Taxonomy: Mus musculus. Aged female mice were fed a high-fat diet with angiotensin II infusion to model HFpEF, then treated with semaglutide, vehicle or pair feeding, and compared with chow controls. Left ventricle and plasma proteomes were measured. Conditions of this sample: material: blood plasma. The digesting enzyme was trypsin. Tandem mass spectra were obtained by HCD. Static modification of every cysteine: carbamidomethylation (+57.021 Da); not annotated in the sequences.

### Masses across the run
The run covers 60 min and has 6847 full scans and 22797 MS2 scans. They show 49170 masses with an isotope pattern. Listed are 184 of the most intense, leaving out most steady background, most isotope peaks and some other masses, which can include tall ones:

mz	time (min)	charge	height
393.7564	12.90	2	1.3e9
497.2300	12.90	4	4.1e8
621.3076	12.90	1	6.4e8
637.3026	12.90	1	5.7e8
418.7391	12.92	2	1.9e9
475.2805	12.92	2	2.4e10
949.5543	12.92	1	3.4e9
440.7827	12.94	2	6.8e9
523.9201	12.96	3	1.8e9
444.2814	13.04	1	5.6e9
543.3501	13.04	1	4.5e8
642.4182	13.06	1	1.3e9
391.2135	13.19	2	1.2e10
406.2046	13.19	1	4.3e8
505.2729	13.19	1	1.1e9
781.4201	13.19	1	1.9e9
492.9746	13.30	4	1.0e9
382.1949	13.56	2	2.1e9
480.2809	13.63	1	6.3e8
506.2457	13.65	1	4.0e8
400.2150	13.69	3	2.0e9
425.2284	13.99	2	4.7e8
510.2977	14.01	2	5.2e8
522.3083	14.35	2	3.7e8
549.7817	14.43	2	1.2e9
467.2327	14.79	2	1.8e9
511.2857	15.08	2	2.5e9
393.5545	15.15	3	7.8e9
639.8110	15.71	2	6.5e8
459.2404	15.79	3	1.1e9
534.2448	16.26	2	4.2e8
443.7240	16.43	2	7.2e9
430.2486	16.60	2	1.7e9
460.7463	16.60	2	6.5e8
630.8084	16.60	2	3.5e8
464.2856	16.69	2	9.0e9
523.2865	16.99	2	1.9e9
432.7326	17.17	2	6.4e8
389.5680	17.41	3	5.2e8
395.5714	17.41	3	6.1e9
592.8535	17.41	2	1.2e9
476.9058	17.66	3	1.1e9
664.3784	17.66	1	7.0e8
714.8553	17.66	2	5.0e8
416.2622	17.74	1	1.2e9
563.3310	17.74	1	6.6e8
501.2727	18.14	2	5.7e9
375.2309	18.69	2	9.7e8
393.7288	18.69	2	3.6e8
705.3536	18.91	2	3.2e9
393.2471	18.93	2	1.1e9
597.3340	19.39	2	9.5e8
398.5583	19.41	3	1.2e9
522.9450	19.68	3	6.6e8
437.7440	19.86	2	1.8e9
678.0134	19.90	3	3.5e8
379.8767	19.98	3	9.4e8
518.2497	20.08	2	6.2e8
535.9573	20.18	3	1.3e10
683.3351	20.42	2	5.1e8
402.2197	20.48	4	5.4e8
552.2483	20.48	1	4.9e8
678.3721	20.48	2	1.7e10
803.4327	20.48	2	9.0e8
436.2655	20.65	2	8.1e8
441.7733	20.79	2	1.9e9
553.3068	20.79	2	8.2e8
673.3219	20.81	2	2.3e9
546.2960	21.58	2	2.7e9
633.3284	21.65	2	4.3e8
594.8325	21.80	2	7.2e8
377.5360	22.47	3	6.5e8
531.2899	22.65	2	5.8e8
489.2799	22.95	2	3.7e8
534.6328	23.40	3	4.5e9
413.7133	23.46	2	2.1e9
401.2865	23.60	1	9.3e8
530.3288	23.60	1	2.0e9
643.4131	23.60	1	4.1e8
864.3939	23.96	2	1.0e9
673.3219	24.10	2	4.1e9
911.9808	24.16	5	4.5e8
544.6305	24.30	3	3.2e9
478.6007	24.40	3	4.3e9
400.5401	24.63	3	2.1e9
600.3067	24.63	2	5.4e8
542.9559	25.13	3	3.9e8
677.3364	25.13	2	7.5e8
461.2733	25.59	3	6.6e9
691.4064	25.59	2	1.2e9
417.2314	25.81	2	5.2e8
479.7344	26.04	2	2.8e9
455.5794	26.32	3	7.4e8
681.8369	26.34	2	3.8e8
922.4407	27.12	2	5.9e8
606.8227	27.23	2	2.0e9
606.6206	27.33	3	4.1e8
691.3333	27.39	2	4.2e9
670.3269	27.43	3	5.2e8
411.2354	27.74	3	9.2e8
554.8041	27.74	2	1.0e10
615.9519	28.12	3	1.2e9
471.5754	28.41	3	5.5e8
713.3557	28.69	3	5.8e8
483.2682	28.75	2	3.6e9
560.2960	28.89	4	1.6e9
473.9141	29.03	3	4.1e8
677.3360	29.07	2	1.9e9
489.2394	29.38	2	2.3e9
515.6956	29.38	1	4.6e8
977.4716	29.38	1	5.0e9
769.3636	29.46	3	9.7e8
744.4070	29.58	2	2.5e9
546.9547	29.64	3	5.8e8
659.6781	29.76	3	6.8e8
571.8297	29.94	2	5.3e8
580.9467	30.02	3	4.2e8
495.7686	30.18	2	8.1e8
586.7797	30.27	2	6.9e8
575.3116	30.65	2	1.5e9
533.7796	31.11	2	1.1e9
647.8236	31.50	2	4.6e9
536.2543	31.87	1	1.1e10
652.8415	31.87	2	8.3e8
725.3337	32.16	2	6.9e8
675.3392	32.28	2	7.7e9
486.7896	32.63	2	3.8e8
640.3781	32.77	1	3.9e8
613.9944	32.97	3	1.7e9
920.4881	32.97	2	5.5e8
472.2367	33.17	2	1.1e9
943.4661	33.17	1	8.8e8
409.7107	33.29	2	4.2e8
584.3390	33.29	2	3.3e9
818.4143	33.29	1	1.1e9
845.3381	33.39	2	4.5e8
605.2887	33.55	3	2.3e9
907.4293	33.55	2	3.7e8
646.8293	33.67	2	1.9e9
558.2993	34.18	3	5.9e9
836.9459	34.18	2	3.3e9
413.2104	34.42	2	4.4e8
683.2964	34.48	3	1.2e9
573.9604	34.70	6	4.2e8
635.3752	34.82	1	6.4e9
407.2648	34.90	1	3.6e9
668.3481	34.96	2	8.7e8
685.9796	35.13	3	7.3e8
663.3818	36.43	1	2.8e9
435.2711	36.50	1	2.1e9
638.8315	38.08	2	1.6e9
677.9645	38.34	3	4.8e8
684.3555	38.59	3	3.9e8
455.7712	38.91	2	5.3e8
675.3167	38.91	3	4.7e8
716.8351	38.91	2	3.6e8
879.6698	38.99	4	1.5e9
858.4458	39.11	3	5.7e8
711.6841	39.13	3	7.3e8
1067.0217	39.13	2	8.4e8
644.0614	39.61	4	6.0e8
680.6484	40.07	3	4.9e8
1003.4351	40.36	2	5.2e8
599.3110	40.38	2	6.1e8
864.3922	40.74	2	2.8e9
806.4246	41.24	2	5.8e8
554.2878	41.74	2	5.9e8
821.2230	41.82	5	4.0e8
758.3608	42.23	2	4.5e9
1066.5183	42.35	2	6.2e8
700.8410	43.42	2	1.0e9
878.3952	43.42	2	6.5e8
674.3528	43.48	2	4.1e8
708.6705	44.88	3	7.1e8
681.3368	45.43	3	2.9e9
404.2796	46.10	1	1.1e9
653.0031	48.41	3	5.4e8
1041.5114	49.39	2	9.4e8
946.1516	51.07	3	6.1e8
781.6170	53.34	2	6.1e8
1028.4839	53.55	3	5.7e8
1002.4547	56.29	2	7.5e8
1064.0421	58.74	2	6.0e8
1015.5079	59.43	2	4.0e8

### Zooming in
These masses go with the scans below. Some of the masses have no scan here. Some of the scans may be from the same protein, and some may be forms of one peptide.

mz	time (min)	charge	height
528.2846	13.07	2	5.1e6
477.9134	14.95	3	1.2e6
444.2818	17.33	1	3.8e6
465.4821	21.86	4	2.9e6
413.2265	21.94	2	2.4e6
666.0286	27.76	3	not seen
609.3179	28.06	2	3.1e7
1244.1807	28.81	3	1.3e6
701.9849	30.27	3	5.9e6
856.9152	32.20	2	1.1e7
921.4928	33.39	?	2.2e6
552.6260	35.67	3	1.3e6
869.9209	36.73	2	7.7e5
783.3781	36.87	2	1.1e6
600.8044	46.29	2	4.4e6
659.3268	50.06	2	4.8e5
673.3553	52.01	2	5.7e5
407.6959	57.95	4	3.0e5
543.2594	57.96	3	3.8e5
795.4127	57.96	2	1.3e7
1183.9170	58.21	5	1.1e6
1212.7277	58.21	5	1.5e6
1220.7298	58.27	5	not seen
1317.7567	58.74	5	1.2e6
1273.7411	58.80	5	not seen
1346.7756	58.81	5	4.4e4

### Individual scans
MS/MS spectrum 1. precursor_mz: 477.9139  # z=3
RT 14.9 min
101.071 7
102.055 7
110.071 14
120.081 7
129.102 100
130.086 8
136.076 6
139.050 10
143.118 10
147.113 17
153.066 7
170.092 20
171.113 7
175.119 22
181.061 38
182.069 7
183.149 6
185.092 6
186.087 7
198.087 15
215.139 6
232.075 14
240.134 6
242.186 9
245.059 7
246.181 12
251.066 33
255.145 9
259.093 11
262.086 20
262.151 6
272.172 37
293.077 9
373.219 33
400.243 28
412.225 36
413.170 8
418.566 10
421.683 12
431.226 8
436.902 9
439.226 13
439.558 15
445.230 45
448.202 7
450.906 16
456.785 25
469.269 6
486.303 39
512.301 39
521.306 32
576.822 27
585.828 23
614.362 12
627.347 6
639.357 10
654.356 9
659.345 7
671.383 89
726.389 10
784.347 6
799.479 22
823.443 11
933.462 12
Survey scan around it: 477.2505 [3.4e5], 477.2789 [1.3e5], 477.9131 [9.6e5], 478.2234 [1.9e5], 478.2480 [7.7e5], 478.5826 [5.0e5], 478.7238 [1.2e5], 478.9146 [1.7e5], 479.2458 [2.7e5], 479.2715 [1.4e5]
Fragment ions: nothing assigned
Interpretation: unidentified

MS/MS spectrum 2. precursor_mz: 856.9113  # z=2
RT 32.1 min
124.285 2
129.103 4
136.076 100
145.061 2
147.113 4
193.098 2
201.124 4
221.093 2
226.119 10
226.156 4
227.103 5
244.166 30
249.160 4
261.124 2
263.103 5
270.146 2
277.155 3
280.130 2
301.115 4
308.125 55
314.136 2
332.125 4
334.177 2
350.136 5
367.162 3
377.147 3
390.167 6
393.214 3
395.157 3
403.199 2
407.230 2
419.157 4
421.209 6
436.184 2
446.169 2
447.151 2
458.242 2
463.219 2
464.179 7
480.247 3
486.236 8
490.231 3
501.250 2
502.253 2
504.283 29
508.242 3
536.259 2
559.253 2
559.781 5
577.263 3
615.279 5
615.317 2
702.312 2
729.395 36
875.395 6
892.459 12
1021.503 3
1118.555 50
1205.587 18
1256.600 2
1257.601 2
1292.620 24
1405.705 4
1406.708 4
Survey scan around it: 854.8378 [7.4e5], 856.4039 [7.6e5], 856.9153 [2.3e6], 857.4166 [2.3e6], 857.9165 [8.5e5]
Fragment ions:
y1 +K	147.113
y2 +P	244.166
y3 +Y	407.230
y4 +P	504.283
y6 +PQ	729.395
y7 +Y	892.459
y8 +E	1021.503
y9 +P	1118.555
y9 2+	559.781
y10 +S	1205.587
y11 +S	1292.620
y12 +L	1405.705
b2 +SG	145.061
b3 +Y	308.125
b4 +L	421.209
b5 +S	508.242
y1-H2O	129.103
y2-H2O	226.156
y5-NH3	615.317
y8-H2O 2+	502.253
b4-H2O	403.199
b5-H2O	490.231
b6-H2O	577.263
a3	280.130
a4	393.214
a5	480.247
int. GY-CO	193.098
int. LS	201.124
int. GY	221.093
int. PQ	226.119
int. PE	227.103
int. YL-CO	249.160
int. YP	261.124
int. YL	277.155
int. SPE	314.136
int. GYL	334.177
int. PEY	390.167
int. YPQP	486.236
int. PEYPQ	615.279
Imm-Y	136.076
y12 isotope	1406.708
Interpretation: SGYLSSPEYPQPYPK
Probability: 99%

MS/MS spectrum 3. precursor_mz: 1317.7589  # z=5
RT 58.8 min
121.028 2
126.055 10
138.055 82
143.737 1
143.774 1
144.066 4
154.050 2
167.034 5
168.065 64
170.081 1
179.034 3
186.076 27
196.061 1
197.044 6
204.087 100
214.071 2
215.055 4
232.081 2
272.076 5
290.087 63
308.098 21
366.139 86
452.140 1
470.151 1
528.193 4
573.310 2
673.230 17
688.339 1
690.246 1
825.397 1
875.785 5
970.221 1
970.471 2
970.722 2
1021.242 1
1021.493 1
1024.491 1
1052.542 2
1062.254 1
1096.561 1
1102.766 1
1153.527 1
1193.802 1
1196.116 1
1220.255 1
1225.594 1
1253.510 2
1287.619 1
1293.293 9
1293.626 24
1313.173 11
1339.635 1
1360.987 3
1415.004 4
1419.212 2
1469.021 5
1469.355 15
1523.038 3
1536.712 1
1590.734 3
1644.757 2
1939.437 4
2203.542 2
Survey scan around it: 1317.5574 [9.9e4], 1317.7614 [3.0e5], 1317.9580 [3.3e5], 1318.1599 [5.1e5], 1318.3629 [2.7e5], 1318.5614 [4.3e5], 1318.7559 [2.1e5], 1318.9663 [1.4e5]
Fragment ions:
y5	573.310
y6 +D	688.339
y7 +H	825.397
y9 +AQ	1024.491
y12 +SEV	1339.635
y19 2+	1052.542
y22 2+ +SLS	1196.116
y24 2+ +PH	1313.173
y24 3+	875.785
y26 2+ +PD	1419.212
oxonium HexNAc fragment	138.055
oxonium HexNAc fragment	144.066
oxonium HexNAc-2H2O	168.065
oxonium HexNAc-H2O	186.076
oxonium HexNAc	204.087
oxonium NeuGc-H2O	290.087
oxonium NeuGc	308.098
oxonium HexHexNAc	366.139
oxonium Hex2HexNAc	528.193
Y1 4+	970.221
Y0 3+	1225.594
Y1 3+	1293.293
Y2 3+	1360.987
Y3 3+	1415.004
Y4 3+	1469.021
Y5 3+	1523.038
Y1 2+	1939.437
Y1 4+ isotope	970.471
Y1 4+ 2nd isotope	970.722
Y1 3+ isotope	1293.626
Y4 3+ isotope	1469.355
Interpretation: APSHN[+2908.9848]TTEPDPHSLSPELQALISEVAQHDVQNGR isolated at M+1
Probability: 90%

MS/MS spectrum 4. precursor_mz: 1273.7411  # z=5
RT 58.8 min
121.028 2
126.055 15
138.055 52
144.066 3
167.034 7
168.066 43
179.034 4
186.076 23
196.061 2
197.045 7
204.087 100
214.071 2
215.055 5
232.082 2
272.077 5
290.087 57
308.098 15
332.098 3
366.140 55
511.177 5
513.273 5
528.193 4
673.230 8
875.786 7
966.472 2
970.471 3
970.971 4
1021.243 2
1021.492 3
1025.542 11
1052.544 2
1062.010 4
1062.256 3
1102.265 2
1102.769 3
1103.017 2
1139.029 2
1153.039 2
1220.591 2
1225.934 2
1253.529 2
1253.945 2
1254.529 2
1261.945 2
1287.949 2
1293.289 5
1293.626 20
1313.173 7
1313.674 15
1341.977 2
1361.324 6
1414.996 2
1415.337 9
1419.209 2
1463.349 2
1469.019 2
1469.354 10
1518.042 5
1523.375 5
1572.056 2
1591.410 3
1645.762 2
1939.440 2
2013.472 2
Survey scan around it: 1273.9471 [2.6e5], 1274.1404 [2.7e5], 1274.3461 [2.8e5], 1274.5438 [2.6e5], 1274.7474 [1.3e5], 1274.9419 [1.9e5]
Fragment ions: nothing assigned
Interpretation: unknown

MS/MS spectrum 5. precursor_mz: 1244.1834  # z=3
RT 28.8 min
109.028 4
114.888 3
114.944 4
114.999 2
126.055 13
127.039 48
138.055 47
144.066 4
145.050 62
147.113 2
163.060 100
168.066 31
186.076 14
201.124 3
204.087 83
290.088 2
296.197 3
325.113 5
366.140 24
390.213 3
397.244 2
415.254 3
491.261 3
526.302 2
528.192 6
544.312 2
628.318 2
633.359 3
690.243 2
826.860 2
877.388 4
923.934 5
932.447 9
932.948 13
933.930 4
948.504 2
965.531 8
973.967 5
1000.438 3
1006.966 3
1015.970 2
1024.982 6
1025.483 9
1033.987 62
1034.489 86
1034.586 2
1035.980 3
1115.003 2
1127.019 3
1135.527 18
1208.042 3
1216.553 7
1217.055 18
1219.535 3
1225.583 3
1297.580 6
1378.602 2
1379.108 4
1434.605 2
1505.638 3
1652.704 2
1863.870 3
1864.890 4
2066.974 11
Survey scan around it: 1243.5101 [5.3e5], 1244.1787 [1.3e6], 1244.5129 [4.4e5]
Fragment ions:
y1 +K	147.113
y3 +GW	390.213
y4 +T	491.261
y5 +H	628.318
b2 +VT	201.124
b4 +IT	415.254
b6 +FA	633.359
b3-H2O	296.197
b4-H2O	397.244
b5-H2O	544.312
b12-NH3	1219.535
oxonium HexNAc fragment	138.055
oxonium HexNAc fragment	144.066
oxonium HexNAc-2H2O	168.066
oxonium HexNAc-H2O	186.076
oxonium HexNAc	204.087
oxonium HexHexNAc	366.140
oxonium Hex2HexNAc	528.192
Y0 2+	932.447
Y1 2+	1033.987
Y2 2+	1135.527
Y3 2+	1216.553
Y4 2+	1297.580
Y5 2+	1378.602
Y0	1863.870
Y1	2066.974
Y0 2+ isotope	932.948
Y1 2+ isotope	1034.489
Y3 2+ isotope	1217.055
Y5 2+ isotope	1379.108
Interpretation: VTITFATDESGN[+1864.6342]HTGWK isolated at M+2
Probability: 90%

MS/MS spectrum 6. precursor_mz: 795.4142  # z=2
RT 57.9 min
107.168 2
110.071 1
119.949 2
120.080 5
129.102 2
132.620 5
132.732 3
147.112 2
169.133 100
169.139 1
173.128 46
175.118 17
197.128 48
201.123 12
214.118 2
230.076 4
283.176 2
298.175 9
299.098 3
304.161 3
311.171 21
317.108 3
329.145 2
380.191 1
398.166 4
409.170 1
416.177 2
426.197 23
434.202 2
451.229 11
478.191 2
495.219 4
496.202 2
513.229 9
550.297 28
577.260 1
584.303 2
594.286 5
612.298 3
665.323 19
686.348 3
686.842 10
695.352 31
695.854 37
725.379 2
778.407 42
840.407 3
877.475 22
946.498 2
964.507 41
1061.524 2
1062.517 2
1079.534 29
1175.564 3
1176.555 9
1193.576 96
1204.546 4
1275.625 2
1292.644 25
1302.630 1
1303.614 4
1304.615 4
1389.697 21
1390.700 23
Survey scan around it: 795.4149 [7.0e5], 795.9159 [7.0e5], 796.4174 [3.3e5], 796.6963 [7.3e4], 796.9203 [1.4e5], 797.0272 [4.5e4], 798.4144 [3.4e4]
Fragment ions:
y1 +R	175.118
y2 +E	304.161
y3 +F	451.229
y4 +V	550.297
y5 +D	665.323
y6 +L	778.407
y7 +V	877.475
y8 +S	964.507
y9 +D	1079.534
y10 +N	1193.576
y11 +V	1292.644
y12 +P	1389.697
y12 2+	695.352
b2 +SL	201.123
b3 +P	298.175
y3-NH3	434.202
y8-H2O	946.498
y9-H2O	1061.524
y9-NH3	1062.517
y10-H2O	1175.564
y10-NH3	1176.555
y11-NH3	1275.625
y12-H2O 2+	686.348
y12-NH3 2+	686.842
a2	173.128
int. PV-CO	169.133
int. PV	197.128
int. VN	214.118
int. ND	230.076
int. NDS-H2O	299.098
int. PVN	311.171
int. NDS	317.108
int. VND	329.145
int. VNDS	416.177
int. PVND	426.197
int. PVNDS	513.229
int. PVNDSV	612.298
Imm-F	120.080
y12 2+ isotope	695.854
y12 isotope	1390.700
Interpretation: SLPVNDSVLDVFER
Probability: 99%

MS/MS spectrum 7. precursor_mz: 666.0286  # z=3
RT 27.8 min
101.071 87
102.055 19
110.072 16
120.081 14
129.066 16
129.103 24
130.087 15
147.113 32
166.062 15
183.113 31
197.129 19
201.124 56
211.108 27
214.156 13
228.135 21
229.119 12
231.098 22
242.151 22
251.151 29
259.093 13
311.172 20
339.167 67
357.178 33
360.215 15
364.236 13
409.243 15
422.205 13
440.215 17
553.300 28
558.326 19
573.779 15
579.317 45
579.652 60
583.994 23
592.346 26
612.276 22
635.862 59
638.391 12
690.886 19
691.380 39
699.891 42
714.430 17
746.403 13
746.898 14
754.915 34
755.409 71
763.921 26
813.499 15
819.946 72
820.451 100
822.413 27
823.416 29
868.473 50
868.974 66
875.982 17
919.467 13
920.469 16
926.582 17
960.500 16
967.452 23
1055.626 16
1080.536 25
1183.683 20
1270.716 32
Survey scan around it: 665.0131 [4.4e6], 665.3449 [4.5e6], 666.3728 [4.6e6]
Fragment ions:
y1 +K	147.113
y7	714.430
y8 +V	813.499
y9 +L	926.582
y10 +E	1055.626
y12 +GA	1183.683
y12 2+	592.346
y13 +S	1270.716
y13 2+	635.862
y14 2+ +Q	699.891
y15 2+ +Q	763.921
y16 2+ +L	820.451
b2 +EV	229.119
b3 +Q	357.178
y1-H2O	129.103
y1-NH3	130.087
y14-H2O 2+	690.886
y14-NH3 2+	691.380
y15-H2O 2+	754.915
y15-NH3 2+	755.409
y17-NH3 2+	875.982
b2-H2O	211.108
b3-H2O	339.167
a1	102.055
a2	201.124
int. GA	129.066
int. QL-CO	214.156
int. VQ	228.135
int. QL	242.151
Imm-Q	101.071
Interpretation: EVQLQQSGAELVKPGAS[+27.9949]VK
Probability: 85%

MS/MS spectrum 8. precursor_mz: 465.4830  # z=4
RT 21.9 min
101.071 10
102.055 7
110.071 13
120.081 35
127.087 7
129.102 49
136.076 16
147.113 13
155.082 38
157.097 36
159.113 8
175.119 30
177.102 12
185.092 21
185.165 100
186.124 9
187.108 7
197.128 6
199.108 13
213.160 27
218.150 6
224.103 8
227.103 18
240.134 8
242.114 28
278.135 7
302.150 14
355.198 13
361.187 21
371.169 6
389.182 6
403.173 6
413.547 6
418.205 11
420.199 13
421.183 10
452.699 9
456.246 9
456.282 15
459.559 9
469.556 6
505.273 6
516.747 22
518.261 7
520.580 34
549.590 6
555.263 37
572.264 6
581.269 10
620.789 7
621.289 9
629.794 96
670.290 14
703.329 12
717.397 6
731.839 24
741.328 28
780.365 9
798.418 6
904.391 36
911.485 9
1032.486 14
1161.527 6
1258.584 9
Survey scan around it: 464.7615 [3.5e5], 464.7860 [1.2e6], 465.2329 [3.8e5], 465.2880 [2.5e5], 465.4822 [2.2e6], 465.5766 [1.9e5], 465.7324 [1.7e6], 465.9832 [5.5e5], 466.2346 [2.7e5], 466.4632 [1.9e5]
Fragment ions:
y1 +R	175.119
y3 +QD	418.205
y4 +H	555.263
y4 2+	278.135
y5 +D	670.290
y5 3+	224.103
y6 +A	741.328
y6 2+	371.169
y7 +Y	904.391
y7 2+	452.699
y8 +K	1032.486
y8 2+	516.747
y9 +E	1161.527
y9 2+	581.269
y10 +P	1258.584
y10 2+	629.794
y10 3+	420.199
y11 2+ +F	703.329
y12 2+ +G	731.839
y13 2+ +P	780.365
y13 3+	520.580
y14 3+ +S	549.590
b2 +LV	213.160
y9-H2O 2+	572.264
y10-H2O 2+	620.789
a2	185.165
int. PG-CO	127.087
int. PG	155.082
int. SP-CO	157.097
int. VS-CO	159.113
int. SP	185.092
int. VS	187.108
int. PE-CO	199.108
int. PE	227.103
int. SPG	242.114
int. PGF	302.150
int. PEK	355.198
int. SPGF	389.182
int. PEKY	518.261
Imm-Q	101.071
Imm-E	102.055
Imm-H	110.071
Imm-F	120.081
Imm-Y	136.076
y10-H2O 2+ isotope	621.289
Interpretation: LVSPGFPEKYADHQDR
Probability: 99%

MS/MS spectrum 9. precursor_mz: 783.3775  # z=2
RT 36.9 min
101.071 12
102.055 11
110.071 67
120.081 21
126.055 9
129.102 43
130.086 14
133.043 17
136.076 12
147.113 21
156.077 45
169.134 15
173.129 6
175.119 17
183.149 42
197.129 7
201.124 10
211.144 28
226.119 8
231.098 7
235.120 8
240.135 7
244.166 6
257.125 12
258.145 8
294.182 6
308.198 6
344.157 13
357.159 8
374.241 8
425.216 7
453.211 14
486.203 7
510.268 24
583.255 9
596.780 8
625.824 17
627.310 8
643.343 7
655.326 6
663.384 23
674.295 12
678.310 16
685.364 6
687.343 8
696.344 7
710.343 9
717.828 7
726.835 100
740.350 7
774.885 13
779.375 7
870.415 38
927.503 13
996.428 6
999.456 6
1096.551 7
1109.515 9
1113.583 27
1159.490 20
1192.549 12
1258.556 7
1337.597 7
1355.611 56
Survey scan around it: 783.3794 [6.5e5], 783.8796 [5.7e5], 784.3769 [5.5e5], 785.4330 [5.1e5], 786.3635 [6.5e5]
Fragment ions:
y1 +H	156.077
y2 +T	257.125
y3 +S	344.157
y6 +CGL	674.295
y8 +PV	870.415
y9 +E	999.456
y10 +C	1159.490
y11 +V	1258.556
y12 +P	1355.611
y12 2+	678.310
y13 2+ +P	726.835
b2 +LP	211.144
b3 +P	308.198
b6 +VCE	696.344
b10	1109.515
y12-H2O	1337.597
y13-H2O 2+	717.828
a2	183.149
int. PV-CO	169.134
int. LS-CO	173.129
int. PV	197.129
int. LS	201.124
int. GLS-H2O	240.135
int. GLS	258.145
int. PPV	294.182
int. PVC	357.159
int. PVCE	486.203
int. PPVCE	583.255
Imm-E	102.055
Imm-H	110.071
Imm-C(cam)	133.043
Interpretation: LPPVCEPVCGLSTH
Probability: 99%

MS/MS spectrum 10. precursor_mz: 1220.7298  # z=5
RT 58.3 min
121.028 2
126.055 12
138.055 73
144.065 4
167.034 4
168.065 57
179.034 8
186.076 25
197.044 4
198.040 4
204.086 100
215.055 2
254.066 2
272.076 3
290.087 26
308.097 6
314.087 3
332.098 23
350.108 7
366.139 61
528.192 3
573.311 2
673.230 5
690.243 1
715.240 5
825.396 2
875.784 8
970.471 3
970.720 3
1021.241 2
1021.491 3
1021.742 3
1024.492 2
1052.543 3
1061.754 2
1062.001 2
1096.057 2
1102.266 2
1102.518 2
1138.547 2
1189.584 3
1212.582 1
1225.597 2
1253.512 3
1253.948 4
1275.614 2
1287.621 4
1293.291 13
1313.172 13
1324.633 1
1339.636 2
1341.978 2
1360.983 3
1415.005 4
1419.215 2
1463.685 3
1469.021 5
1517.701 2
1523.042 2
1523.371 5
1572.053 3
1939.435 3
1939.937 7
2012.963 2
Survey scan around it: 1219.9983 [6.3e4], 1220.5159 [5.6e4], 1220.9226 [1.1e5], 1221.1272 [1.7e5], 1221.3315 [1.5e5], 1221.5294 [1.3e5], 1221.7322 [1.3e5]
Fragment ions:
y5	573.311
y7 +HD	825.396
y9 +AQ	1024.492
y12 +SEV	1339.636
y19 2+	1052.543
y20 2+ +S	1096.057
y24 2+	1313.172
y24 3+	875.784
y26 2+ +PD	1419.215
oxonium HexNAc fragment	138.055
oxonium HexNAc fragment	144.065
oxonium HexNAc-2H2O	168.065
oxonium HexNAc-H2O	186.076
oxonium HexNAc	204.086
oxonium NeuGc-H2O	290.087
oxonium NeuGc	308.097
oxonium HexHexNAc	366.139
oxonium Hex2HexNAc	528.192
Y0 3+	1225.597
Y1 3+	1293.291
Y1+Fuc 3+	1341.978
Y2 3+	1360.983
Y3 3+	1415.005
Y4 3+	1469.021
Y5 3+	1523.042
Y1 2+	1939.435
Y5 3+ isotope	1523.371
Y1 2+ isotope	1939.937
Interpretation: APSHN[+2423.8467]TTEPDPHSLSPELQALISEVAQHDVQNGR isolated at M+1
Probability: 90%

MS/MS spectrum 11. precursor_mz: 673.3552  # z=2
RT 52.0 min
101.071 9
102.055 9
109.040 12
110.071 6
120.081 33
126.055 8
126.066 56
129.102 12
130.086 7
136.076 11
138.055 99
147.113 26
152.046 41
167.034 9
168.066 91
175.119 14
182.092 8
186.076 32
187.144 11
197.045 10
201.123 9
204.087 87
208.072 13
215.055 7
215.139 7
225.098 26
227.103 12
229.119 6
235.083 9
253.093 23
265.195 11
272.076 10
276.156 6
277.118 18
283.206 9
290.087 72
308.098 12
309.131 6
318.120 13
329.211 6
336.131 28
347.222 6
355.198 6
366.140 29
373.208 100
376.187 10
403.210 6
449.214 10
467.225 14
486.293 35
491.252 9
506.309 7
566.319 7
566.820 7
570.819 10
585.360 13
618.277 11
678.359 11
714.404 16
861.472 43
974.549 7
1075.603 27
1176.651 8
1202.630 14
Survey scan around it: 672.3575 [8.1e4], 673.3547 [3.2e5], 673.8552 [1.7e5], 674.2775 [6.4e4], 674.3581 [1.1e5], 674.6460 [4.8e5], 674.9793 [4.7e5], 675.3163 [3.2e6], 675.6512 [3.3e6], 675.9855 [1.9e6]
Fragment ions: nothing assigned
Interpretation: no confident match

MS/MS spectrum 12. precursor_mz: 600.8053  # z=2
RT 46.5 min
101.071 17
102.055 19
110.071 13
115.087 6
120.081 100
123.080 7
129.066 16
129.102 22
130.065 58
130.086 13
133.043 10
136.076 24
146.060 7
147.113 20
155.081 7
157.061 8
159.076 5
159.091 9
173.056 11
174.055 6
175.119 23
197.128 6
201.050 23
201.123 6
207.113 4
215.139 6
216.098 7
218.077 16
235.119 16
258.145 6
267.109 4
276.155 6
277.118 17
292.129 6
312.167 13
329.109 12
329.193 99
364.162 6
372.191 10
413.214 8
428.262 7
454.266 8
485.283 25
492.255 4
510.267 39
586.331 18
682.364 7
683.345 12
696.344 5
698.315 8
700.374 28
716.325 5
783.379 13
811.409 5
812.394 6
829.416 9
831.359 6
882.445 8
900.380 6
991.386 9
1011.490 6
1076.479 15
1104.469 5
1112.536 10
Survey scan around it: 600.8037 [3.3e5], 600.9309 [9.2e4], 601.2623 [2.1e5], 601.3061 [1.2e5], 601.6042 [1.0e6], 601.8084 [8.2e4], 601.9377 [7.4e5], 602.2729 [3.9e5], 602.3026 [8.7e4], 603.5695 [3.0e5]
Fragment ions:
y1 +R	175.119
y3 +PG	329.193
y4 +V	428.262
y5 +G	485.283
y6 +T	586.331
y7 +N	700.374
y8 +E	829.416
b3 +[-17.0265]-QLF	372.191
b6 +ENT	716.325
y3-NH3	312.167
y7-H2O	682.364
y7-NH3	683.345
y8-H2O	811.409
y8-NH3	812.394
b2-H2O	207.113
b6-H2O	698.315
a2	197.128
int. PG	155.081
int. TG	159.076
int. NT	216.098
int. TGV	258.145
int. FE	277.118
Imm-Q	101.071
Imm-E	102.055
Imm-F	120.081
Interpretation: [-17.0265]-QLFENTGVPGR
Probability: 99%

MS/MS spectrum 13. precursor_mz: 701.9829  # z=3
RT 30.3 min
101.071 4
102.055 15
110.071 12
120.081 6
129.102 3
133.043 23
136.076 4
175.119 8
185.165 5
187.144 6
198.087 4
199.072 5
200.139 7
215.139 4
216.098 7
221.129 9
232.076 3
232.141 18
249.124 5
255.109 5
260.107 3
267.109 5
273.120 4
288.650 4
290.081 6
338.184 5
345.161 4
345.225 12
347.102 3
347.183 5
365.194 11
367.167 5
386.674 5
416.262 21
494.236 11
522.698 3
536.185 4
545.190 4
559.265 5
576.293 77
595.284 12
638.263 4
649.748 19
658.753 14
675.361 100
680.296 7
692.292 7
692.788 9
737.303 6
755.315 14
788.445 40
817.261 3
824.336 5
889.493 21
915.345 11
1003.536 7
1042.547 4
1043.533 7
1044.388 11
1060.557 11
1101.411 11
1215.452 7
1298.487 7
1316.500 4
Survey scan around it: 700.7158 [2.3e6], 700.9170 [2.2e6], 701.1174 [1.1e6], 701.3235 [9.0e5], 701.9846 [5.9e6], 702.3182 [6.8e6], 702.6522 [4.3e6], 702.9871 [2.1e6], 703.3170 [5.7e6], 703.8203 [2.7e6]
Fragment ions:
y1 +R	175.119
y2 +G	232.141
y3 +L	345.225
y4 +A	416.262
y5 +C	576.293
y5 2+	288.650
y6 +V	675.361
y6 2+	338.184
y7 +L	788.445
y8 +T	889.493
y9 +N	1003.536
y10 +G	1060.557
b3 +NLH	365.194
b4 +E	494.236
b5 +T	595.284
b6 +C	755.315
b7 +C	915.345
b8 +E	1044.388
b8 2+	522.698
b9 +G	1101.411
b10 +N	1215.452
b11 +T	1316.500
b11 2+	658.753
y5-NH3	559.265
y10-H2O	1042.547
y10-NH3	1043.533
b3-H2O	347.183
b6-H2O	737.303
b11-H2O	1298.487
b11-H2O 2+	649.748
a2	200.139
int. TL-CO	187.144
int. NT-H2O	198.087
int. TL	215.139
int. NT	216.098
int. CA	232.076
int. GNT-H2O	255.109
int. VC	260.107
int. HE	267.109
int. GNT	273.120
int. CE	290.081
int. CAL	345.161
int. CEG	347.102
Imm-E	102.055
Imm-H	110.071
Imm-C(cam)	133.043
Interpretation: NLHETCCEGNTLVCALGR
Probability: 99%

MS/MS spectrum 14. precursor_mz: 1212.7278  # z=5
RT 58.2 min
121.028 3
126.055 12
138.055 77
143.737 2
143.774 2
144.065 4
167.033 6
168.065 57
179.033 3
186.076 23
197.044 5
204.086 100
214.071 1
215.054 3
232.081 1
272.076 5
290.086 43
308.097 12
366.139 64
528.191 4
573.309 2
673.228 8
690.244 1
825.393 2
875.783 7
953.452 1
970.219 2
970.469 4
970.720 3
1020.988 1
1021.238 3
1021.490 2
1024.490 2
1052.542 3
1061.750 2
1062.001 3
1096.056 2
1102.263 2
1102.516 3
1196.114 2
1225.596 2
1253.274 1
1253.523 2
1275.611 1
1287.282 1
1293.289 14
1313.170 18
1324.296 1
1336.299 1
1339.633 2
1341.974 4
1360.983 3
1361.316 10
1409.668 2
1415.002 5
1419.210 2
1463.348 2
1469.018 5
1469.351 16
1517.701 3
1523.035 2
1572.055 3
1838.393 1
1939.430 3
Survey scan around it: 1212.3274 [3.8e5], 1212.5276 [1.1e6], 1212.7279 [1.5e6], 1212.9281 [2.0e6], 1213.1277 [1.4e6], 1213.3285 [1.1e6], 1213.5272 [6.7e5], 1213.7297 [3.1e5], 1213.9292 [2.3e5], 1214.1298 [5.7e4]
Fragment ions:
y5	573.309
y7 +HD	825.393
y8 +Q	953.452
y9 +A	1024.490
y12 +SEV	1339.633
y19 2+	1052.542
y20 2+ +S	1096.056
y22 2+ +SL	1196.114
y24 2+ +PH	1313.170
y24 3+	875.783
y26 2+ +PD	1419.210
oxonium HexNAc fragment	138.055
oxonium HexNAc fragment	144.065
oxonium HexNAc-2H2O	168.065
oxonium HexNAc-H2O	186.076
oxonium HexNAc	204.086
oxonium NeuGc-H2O	290.086
oxonium NeuGc	308.097
oxonium HexHexNAc	366.139
oxonium Hex2HexNAc	528.191
Y1 4+	970.219
Y2 4+	1020.988
Y0 3+	1225.596
Y1 3+	1293.289
Y1+Fuc 3+	1341.974
Y2 3+	1360.983
Y2+Fuc 3+	1409.668
Y3 3+	1415.002
Y4 3+	1469.018
Y5 3+	1523.035
Y1 2+	1939.430
Y1 4+ isotope	970.469
Y1 4+ 2nd isotope	970.720
Y2 4+ isotope	1021.238
Y2 4+ 2nd isotope	1021.490
Y2 3+ isotope	1361.316
Y4 3+ isotope	1469.351
Interpretation: APSHN[+2382.8202]TTEPDPHSLSPELQALISEVAQHDVQNGR isolated at M+2
Probability: 90%

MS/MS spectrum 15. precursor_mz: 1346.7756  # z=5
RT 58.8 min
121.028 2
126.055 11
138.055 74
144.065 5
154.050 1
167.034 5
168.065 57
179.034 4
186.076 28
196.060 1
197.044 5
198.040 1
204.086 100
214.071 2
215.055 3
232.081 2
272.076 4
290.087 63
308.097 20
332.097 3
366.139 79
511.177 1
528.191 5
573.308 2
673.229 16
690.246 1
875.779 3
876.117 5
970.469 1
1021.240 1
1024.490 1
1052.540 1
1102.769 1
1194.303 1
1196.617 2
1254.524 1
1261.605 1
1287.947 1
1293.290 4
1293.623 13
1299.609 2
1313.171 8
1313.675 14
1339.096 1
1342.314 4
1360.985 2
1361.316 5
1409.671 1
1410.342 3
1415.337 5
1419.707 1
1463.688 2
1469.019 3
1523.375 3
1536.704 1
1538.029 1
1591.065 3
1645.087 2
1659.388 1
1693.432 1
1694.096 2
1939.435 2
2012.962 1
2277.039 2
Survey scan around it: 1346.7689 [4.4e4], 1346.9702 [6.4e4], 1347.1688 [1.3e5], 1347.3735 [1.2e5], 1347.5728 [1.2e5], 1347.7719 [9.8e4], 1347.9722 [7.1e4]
Fragment ions: nothing assigned
Interpretation: none found

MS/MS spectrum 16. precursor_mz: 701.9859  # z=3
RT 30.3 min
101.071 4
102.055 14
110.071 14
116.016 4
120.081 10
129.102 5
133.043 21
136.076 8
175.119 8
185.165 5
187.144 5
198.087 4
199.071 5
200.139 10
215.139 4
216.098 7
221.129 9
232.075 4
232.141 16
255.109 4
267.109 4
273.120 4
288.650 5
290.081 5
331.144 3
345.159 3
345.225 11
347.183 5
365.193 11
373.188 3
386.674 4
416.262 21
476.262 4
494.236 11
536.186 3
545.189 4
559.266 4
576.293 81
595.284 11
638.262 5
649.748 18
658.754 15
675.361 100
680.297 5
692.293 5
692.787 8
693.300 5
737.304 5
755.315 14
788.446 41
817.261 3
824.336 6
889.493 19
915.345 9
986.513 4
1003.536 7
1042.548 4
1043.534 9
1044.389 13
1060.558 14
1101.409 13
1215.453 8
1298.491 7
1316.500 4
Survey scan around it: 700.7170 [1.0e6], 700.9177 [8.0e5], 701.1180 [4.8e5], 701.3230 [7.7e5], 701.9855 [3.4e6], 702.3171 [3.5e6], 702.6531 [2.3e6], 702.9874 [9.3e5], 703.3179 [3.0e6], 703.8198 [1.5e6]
Same precursor as scan 13 and at about the same time. Shared peaks include that scan's y4, y5, y5 2+, y6, y7, y8, y9 and y10.
Fragment ions:
y1 +R	175.119
y2 +G	232.141
y3 +L	345.225
y4 +A	416.262
y5 +C	576.293
y5 2+	288.650
y6 +V	675.361
y7 +L	788.446
y8 +T	889.493
y9 +N	1003.536
y10 +G	1060.558
b3 +NLH	365.193
b4 +E	494.236
b5 +T	595.284
b6 +C	755.315
b7 +C	915.345
b8 +E	1044.389
b9 +G	1101.409
b10 +N	1215.453
b11 +T	1316.500
b11 2+	658.754
y5-NH3	559.266
y9-NH3	986.513
y10-H2O	1042.548
y10-NH3	1043.534
b3-H2O	347.183
b6-H2O	737.304
b11-H2O	1298.491
b11-H2O 2+	649.748
a2	200.139
int. TL-CO	187.144
int. NT-H2O	198.087
int. TL	215.139
int. NT	216.098
int. CA	232.075
int. GNT-H2O	255.109
int. HE	267.109
int. GNT	273.120
int. CE	290.081
int. VCA	331.144
int. CAL	345.159
int. LVC	373.188
Imm-E	102.055
Imm-H	110.071
Imm-C(cam)	133.043
Interpretation: NLHETCCEGNTLVCALGR
Probability: 99%

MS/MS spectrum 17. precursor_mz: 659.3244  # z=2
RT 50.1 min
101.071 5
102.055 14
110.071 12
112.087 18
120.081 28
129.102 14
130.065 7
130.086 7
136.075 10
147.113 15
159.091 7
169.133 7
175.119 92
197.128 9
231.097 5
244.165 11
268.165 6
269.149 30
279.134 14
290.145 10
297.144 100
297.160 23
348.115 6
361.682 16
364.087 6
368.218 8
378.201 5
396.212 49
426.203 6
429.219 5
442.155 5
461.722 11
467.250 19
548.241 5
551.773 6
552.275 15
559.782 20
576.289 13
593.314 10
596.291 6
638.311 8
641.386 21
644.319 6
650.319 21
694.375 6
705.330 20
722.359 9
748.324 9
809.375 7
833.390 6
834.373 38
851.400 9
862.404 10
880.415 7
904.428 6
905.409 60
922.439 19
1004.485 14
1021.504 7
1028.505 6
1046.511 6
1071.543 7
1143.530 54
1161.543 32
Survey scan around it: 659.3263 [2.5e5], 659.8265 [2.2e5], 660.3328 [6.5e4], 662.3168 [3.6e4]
Fragment ions: nothing assigned
Interpretation: unidentified

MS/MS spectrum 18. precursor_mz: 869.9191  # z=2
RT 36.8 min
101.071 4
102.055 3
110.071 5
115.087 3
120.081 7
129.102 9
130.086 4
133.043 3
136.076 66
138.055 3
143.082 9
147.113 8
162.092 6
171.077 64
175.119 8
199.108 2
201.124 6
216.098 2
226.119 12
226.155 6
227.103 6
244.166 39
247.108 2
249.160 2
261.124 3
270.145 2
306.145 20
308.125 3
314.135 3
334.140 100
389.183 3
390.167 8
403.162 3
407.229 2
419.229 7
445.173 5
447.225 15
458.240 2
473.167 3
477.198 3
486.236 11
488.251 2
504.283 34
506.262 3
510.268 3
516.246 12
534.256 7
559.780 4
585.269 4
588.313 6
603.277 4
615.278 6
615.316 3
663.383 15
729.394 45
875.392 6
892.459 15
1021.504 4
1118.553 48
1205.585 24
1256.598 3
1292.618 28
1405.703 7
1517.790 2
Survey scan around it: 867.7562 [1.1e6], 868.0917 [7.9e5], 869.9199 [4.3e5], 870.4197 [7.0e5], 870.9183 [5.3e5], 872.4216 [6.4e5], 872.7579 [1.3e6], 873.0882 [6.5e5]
Compared with scan 2, this peptide measures about 26.02 Da heavier. The peaks in common include scan 2's y6, y7, y8, y9, y9 2+, y10, y11 and y12. Moved by the same mass: scan 2's b2 to 171.077, b3 to 334.140, b4 to 447.225, b5 to 534.256.
Fragment ions:
y1 +K	147.113
y2 +P	244.166
y3 +Y	407.229
y4 +P	504.283
y6 +PQ	729.394
y7 +Y	892.459
y8 +E	1021.504
y9 +P	1118.553
y9 2+	559.780
y10 +S	1205.585
y11 +S	1292.618
y12 +L	1405.703
b2 +[+26.0157]-SG	171.077
b3 +Y	334.140
b4 +L	447.225
b5 +S	534.256
y1-H2O	129.102
y1-NH3	130.086
y2-H2O	226.155
y5-NH3	615.316
b5-H2O	516.246
b6-H2O	603.277
a2	143.082
a3	306.145
a4	419.229
a5	506.262
int. PE-CO	199.108
int. LS	201.124
int. PQ	226.119
int. PE	227.103
int. YP	261.124
int. SPE	314.135
int. YPQ	389.183
int. PEY	390.167
int. SPEY	477.198
int. YPQP	486.236
int. PEYPQ	615.278
Imm-Q	101.071
Imm-E	102.055
Imm-Y	136.076
Interpretation: [+26.0157]-SGYLSSPEYPQPYPK
Probability: 85%

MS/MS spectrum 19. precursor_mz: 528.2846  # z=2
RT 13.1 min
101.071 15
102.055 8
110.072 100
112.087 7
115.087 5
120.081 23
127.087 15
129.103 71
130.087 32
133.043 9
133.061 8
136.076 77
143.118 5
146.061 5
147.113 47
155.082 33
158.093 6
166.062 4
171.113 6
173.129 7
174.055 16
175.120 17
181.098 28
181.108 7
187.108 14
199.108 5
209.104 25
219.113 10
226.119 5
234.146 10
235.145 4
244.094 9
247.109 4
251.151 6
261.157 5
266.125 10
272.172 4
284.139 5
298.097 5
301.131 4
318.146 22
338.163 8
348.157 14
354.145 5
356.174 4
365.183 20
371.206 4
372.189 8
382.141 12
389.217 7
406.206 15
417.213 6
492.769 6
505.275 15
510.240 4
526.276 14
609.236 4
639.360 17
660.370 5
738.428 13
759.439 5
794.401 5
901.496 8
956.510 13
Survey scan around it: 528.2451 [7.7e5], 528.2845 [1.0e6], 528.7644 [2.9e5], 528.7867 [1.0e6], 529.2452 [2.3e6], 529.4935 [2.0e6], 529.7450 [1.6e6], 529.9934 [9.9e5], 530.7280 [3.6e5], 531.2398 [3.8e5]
Fragment ions:
y1 +K	147.113
y2 +N	261.157
y3 +Q	389.217
y4 +H	526.276
y5 +L	639.360
y6 +V	738.428
y7 +Y	901.496
b2 +[+26.0157]-AG	155.082
b3 +Y	318.146
b4 +V	417.213
y1-H2O	129.103
y1-NH3	130.087
y3-H2O	371.206
y3-NH3	372.189
a2	127.087
int. LH	251.151
int. HQ	266.125
Imm-Q	101.071
Imm-H	110.072
Imm-Y	136.076
Interpretation: [+26.0157]-AGYVLHQNK
Probability: 80%

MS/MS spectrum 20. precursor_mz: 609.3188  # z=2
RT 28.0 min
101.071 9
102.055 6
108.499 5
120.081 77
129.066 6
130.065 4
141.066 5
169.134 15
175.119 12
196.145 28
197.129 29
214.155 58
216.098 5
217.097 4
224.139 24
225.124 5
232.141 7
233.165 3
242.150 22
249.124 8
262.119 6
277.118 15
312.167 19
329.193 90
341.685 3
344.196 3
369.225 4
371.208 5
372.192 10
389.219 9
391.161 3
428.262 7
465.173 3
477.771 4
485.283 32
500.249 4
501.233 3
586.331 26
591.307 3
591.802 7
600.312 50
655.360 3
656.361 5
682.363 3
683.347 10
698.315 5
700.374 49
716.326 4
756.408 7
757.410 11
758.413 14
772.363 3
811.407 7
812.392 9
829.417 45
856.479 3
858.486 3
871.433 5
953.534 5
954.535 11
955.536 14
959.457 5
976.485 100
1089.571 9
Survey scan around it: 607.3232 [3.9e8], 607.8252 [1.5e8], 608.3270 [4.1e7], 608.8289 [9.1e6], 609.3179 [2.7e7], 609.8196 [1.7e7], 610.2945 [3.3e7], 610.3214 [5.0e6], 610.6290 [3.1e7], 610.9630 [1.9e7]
Compared with scan 12, the neutral mass is about 17.03 Da heavier. Shared peaks include scan 12's y1, y3, y4, y5, y6, y7 and y8. Shifted by that mass: that scan's b3 to 389.219.
Fragment ions:
y1 +R	175.119
y2 +G	232.141
y3 +P	329.193
y4 +V	428.262
y5 +G	485.283
y6 +T	586.331
y7 +N	700.374
y8 +E	829.417
y9 +F	976.485
y10 +L	1089.571
b2 +QL	242.150
b3 +F	389.219
y3-NH3	312.167
y7-H2O	682.363
y7-NH3	683.347
y7-H2O 2+	341.685
y8-H2O	811.407
y8-NH3	812.392
y9-NH3	959.457
b2-H2O	224.139
b2-NH3	225.124
b3-H2O	371.208
b3-NH3	372.192
b4-H2O	500.249
b4-NH3	501.233
b6-NH3	716.326
b7-H2O	772.363
b8-H2O	871.433
a1	101.071
a2	214.155
precursor-H2O 2+	600.312
int. VP-CO	169.134
int. VP	197.129
int. NT	216.098
int. FE-CO	249.124
int. FE	277.118
int. FEN	391.161
Imm-E	102.055
Imm-F	120.081
Interpretation: QLFENTGVPGR
Probability: 99%

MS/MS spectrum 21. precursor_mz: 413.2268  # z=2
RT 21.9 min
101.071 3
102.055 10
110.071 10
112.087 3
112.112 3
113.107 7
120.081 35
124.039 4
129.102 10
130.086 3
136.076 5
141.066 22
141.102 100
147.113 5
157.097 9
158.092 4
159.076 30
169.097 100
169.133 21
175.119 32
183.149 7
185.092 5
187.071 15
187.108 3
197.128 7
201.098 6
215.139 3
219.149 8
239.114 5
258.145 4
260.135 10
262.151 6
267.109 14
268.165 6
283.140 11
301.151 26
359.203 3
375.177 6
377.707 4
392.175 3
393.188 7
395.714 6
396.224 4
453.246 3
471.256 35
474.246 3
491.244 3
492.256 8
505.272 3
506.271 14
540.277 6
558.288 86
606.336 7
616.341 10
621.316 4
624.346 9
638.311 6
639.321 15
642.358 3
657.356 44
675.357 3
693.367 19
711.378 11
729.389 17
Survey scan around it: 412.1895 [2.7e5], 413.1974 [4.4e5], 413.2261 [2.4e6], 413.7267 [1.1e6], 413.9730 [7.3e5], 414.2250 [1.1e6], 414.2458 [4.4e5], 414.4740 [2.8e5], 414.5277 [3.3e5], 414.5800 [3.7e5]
Fragment ions:
y1 +K	147.113
y5	558.288
y6 +V	657.356
y7 2+ +P	377.707
b2 +AP	169.097
b3 +V	268.165
b4 +Q	396.224
y1-H2O	129.102
y1-NH3	130.086
y5-H2O	540.277
a2	141.102
int. PV-CO	169.133
int. PV	197.128
Imm-Q	101.071
Interpretation: APVQTQ[-17.0265]AK
Probability: 55%
Competing matches: APVQ[-17.0265]TQAK (prob. 10%)
Positional isomers that this scan does not fully resolve.

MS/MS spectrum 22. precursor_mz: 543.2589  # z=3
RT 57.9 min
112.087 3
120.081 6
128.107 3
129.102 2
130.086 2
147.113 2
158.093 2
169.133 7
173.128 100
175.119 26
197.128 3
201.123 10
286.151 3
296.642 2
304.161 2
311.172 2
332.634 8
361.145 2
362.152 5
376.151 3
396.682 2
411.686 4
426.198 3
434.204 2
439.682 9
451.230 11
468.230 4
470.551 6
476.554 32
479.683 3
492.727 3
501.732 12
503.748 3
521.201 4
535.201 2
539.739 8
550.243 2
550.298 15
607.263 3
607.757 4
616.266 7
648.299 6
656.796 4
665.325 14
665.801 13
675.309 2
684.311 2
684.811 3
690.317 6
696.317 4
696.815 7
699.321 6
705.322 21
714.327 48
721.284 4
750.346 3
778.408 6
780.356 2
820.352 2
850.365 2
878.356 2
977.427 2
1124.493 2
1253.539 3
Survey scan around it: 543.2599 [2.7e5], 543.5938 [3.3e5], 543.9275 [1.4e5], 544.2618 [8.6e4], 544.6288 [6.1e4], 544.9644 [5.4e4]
Relative to scan 6, the neutral mass is about 37.94 Da heavier. Recurring here: scan 6's b2, y1, y2, y3, y4, y5 and y6. Moved by the same mass, divided by the ion's charge: scan 6's y12 2+ to 714.327.
Fragment ions:
y1 +R	175.119
y2 +E	304.161
y3 +F	451.230
y4 +V	550.298
y5 +D	665.325
y6 +L	778.408
y10 2+	616.266
y11 2+ +V	665.801
y12 2+ +P	714.327
y12 3+	476.554
b2 +SL	201.123
b8	850.365
y1-NH3	158.093
y2-H2O	286.151
y3-NH3	434.204
y5-NH3	648.299
y9-H2O 2+	550.243
y10-H2O 2+	607.263
y10-NH3 2+	607.757
y11-H2O 2+	656.796
y12-H2O 2+	705.322
a2	173.128
int. PV-CO	169.133
int. PV	197.128
int. PVN	311.172
Imm-R-NH3	112.087
Imm-F	120.081
Interpretation: SLPVNDSVLDVFER, carrying a calcium ion in place of two protons (+37.947 Da) at an undetermined site
Probability: 90%

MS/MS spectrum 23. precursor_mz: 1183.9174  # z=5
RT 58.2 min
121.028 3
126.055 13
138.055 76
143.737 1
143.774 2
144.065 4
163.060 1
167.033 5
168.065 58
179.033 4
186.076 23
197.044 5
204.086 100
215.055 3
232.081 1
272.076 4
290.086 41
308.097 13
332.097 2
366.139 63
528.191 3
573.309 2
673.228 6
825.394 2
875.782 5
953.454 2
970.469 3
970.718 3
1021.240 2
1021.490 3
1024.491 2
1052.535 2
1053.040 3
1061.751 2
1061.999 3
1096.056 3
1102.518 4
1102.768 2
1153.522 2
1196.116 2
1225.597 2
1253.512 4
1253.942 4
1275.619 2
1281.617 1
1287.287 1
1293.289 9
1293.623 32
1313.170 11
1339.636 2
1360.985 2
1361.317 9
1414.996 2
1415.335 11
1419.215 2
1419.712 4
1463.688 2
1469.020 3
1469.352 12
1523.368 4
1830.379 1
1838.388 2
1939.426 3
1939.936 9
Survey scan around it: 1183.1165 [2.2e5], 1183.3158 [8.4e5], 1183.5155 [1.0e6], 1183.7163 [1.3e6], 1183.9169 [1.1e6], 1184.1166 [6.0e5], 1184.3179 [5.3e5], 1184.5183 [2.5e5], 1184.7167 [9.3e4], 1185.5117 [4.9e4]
Fragment ions:
y5	573.309
y7 +HD	825.394
y8 +Q	953.454
y9 +A	1024.491
y12 +SEV	1339.636
y19 2+	1052.535
y20 2+ +S	1096.056
y22 2+ +SL	1196.116
y24 2+ +PH	1313.170
y24 3+	875.782
y26 2+ +PD	1419.215
oxonium HexNAc fragment	138.055
oxonium HexNAc fragment	144.065
oxonium HexNAc-2H2O	168.065
oxonium HexNAc-H2O	186.076
oxonium HexNAc	204.086
oxonium HexHexNAc	366.139
oxonium Hex2HexNAc	528.191
Y0 3+	1225.597
Y1 3+	1293.289
Y2 3+	1360.985
Y3 3+	1414.996
Y4 3+	1469.020
Y1 2+	1939.426
y19 2+ isotope	1053.040
Y1 3+ isotope	1293.623
Y2 3+ isotope	1361.317
Y3 3+ isotope	1415.335
y26 2+ isotope	1419.712
Y4 3+ isotope	1469.352
Y1 2+ isotope	1939.936
Interpretation: APSHNTTEPDPHSLSPELQALISEVAQHDVQNGR plus an N-glycan near 2239 Da; its composition is open, taking the precursor as the M+2 isotope peak
Probability: 90%

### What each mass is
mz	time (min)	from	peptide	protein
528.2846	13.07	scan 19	[+26.0157]-AGYVLHQNK (uncertain)	Masp2, if the peptide is right
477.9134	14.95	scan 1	unlabelled	-
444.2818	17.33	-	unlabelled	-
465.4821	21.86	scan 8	LVSPGFPEKYADHQDR	Masp2
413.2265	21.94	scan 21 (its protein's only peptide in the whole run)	APVQTQ[-17.0265]AK (uncertain)	Slc38a10, if the peptide is right (rests on one peptide)
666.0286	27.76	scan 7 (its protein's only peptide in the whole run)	EVQLQQSGAELVKPGAS[+27.9949]VK	Igh (rests on one peptide)
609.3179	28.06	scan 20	QLFENTGVPGR	C8g
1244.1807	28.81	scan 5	VTITFATDESGN[+1864.6342]HTGWK isolated at M+2	Masp2
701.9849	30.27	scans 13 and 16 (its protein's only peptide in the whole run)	NLHETCCEGNTLVCALGR	Albfm1 (rests on one peptide)
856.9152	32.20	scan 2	SGYLSSPEYPQPYPK	Masp2
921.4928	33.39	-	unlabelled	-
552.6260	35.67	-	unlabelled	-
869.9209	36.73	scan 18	[+26.0157]-SGYLSSPEYPQPYPK	Masp2
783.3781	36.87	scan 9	LPPVCEPVCGLSTH	Masp2
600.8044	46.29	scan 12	[-17.0265]-QLFENTGVPGR	C8g
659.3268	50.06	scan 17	unlabelled	-
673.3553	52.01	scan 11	unlabelled	-
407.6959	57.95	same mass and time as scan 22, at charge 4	SLPVNDSVLDVFER + a calcium ion in place of two protons (+37.947 Da) (site open)	C8g
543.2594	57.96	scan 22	SLPVNDSVLDVFER plus a calcium ion in place of two protons (+37.947 Da), site not determined	C8g
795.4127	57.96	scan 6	SLPVNDSVLDVFER	C8g
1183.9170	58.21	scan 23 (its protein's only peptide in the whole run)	APSHNTTEPDPHSLSPELQALISEVAQHDVQNGR carrying about 2239 Da of N-glycan of unsettled composition, taking the precursor as the M+2 isotope peak	Pglyrp2 (rests on one peptide)
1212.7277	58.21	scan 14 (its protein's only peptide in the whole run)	APSHN[+2382.8202]TTEPDPHSLSPELQALISEVAQHDVQNGR isolated at M+2	Pglyrp2 (rests on one peptide)
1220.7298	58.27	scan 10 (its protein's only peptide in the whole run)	APSHN[+2423.8467]TTEPDPHSLSPELQALISEVAQHDVQNGR isolated at M+1	Pglyrp2 (rests on one peptide)
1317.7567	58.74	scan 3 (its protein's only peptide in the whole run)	APSHN[+2908.9848]TTEPDPHSLSPELQALISEVAQHDVQNGR isolated at M+1	Pglyrp2 (rests on one peptide)
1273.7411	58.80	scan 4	unlabelled	-
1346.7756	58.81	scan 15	unlabelled	-

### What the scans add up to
- Scans 2, 5, 8, 9 and 18: 4 peptides of Mannan-binding lectin serine protease 2 (Masp2, Q91WP0). These scans cover residues 30-45, 193-207, 274-290 and 425-438 of its 685 residues. Scan 19 may belong here too.
- Scans 6, 12, 20 and 22: 2 peptides of Complement component C8 gamma chain (C8g, Q8VCG4). These scans cover residues 101-111 and 154-167 of its 202 residues.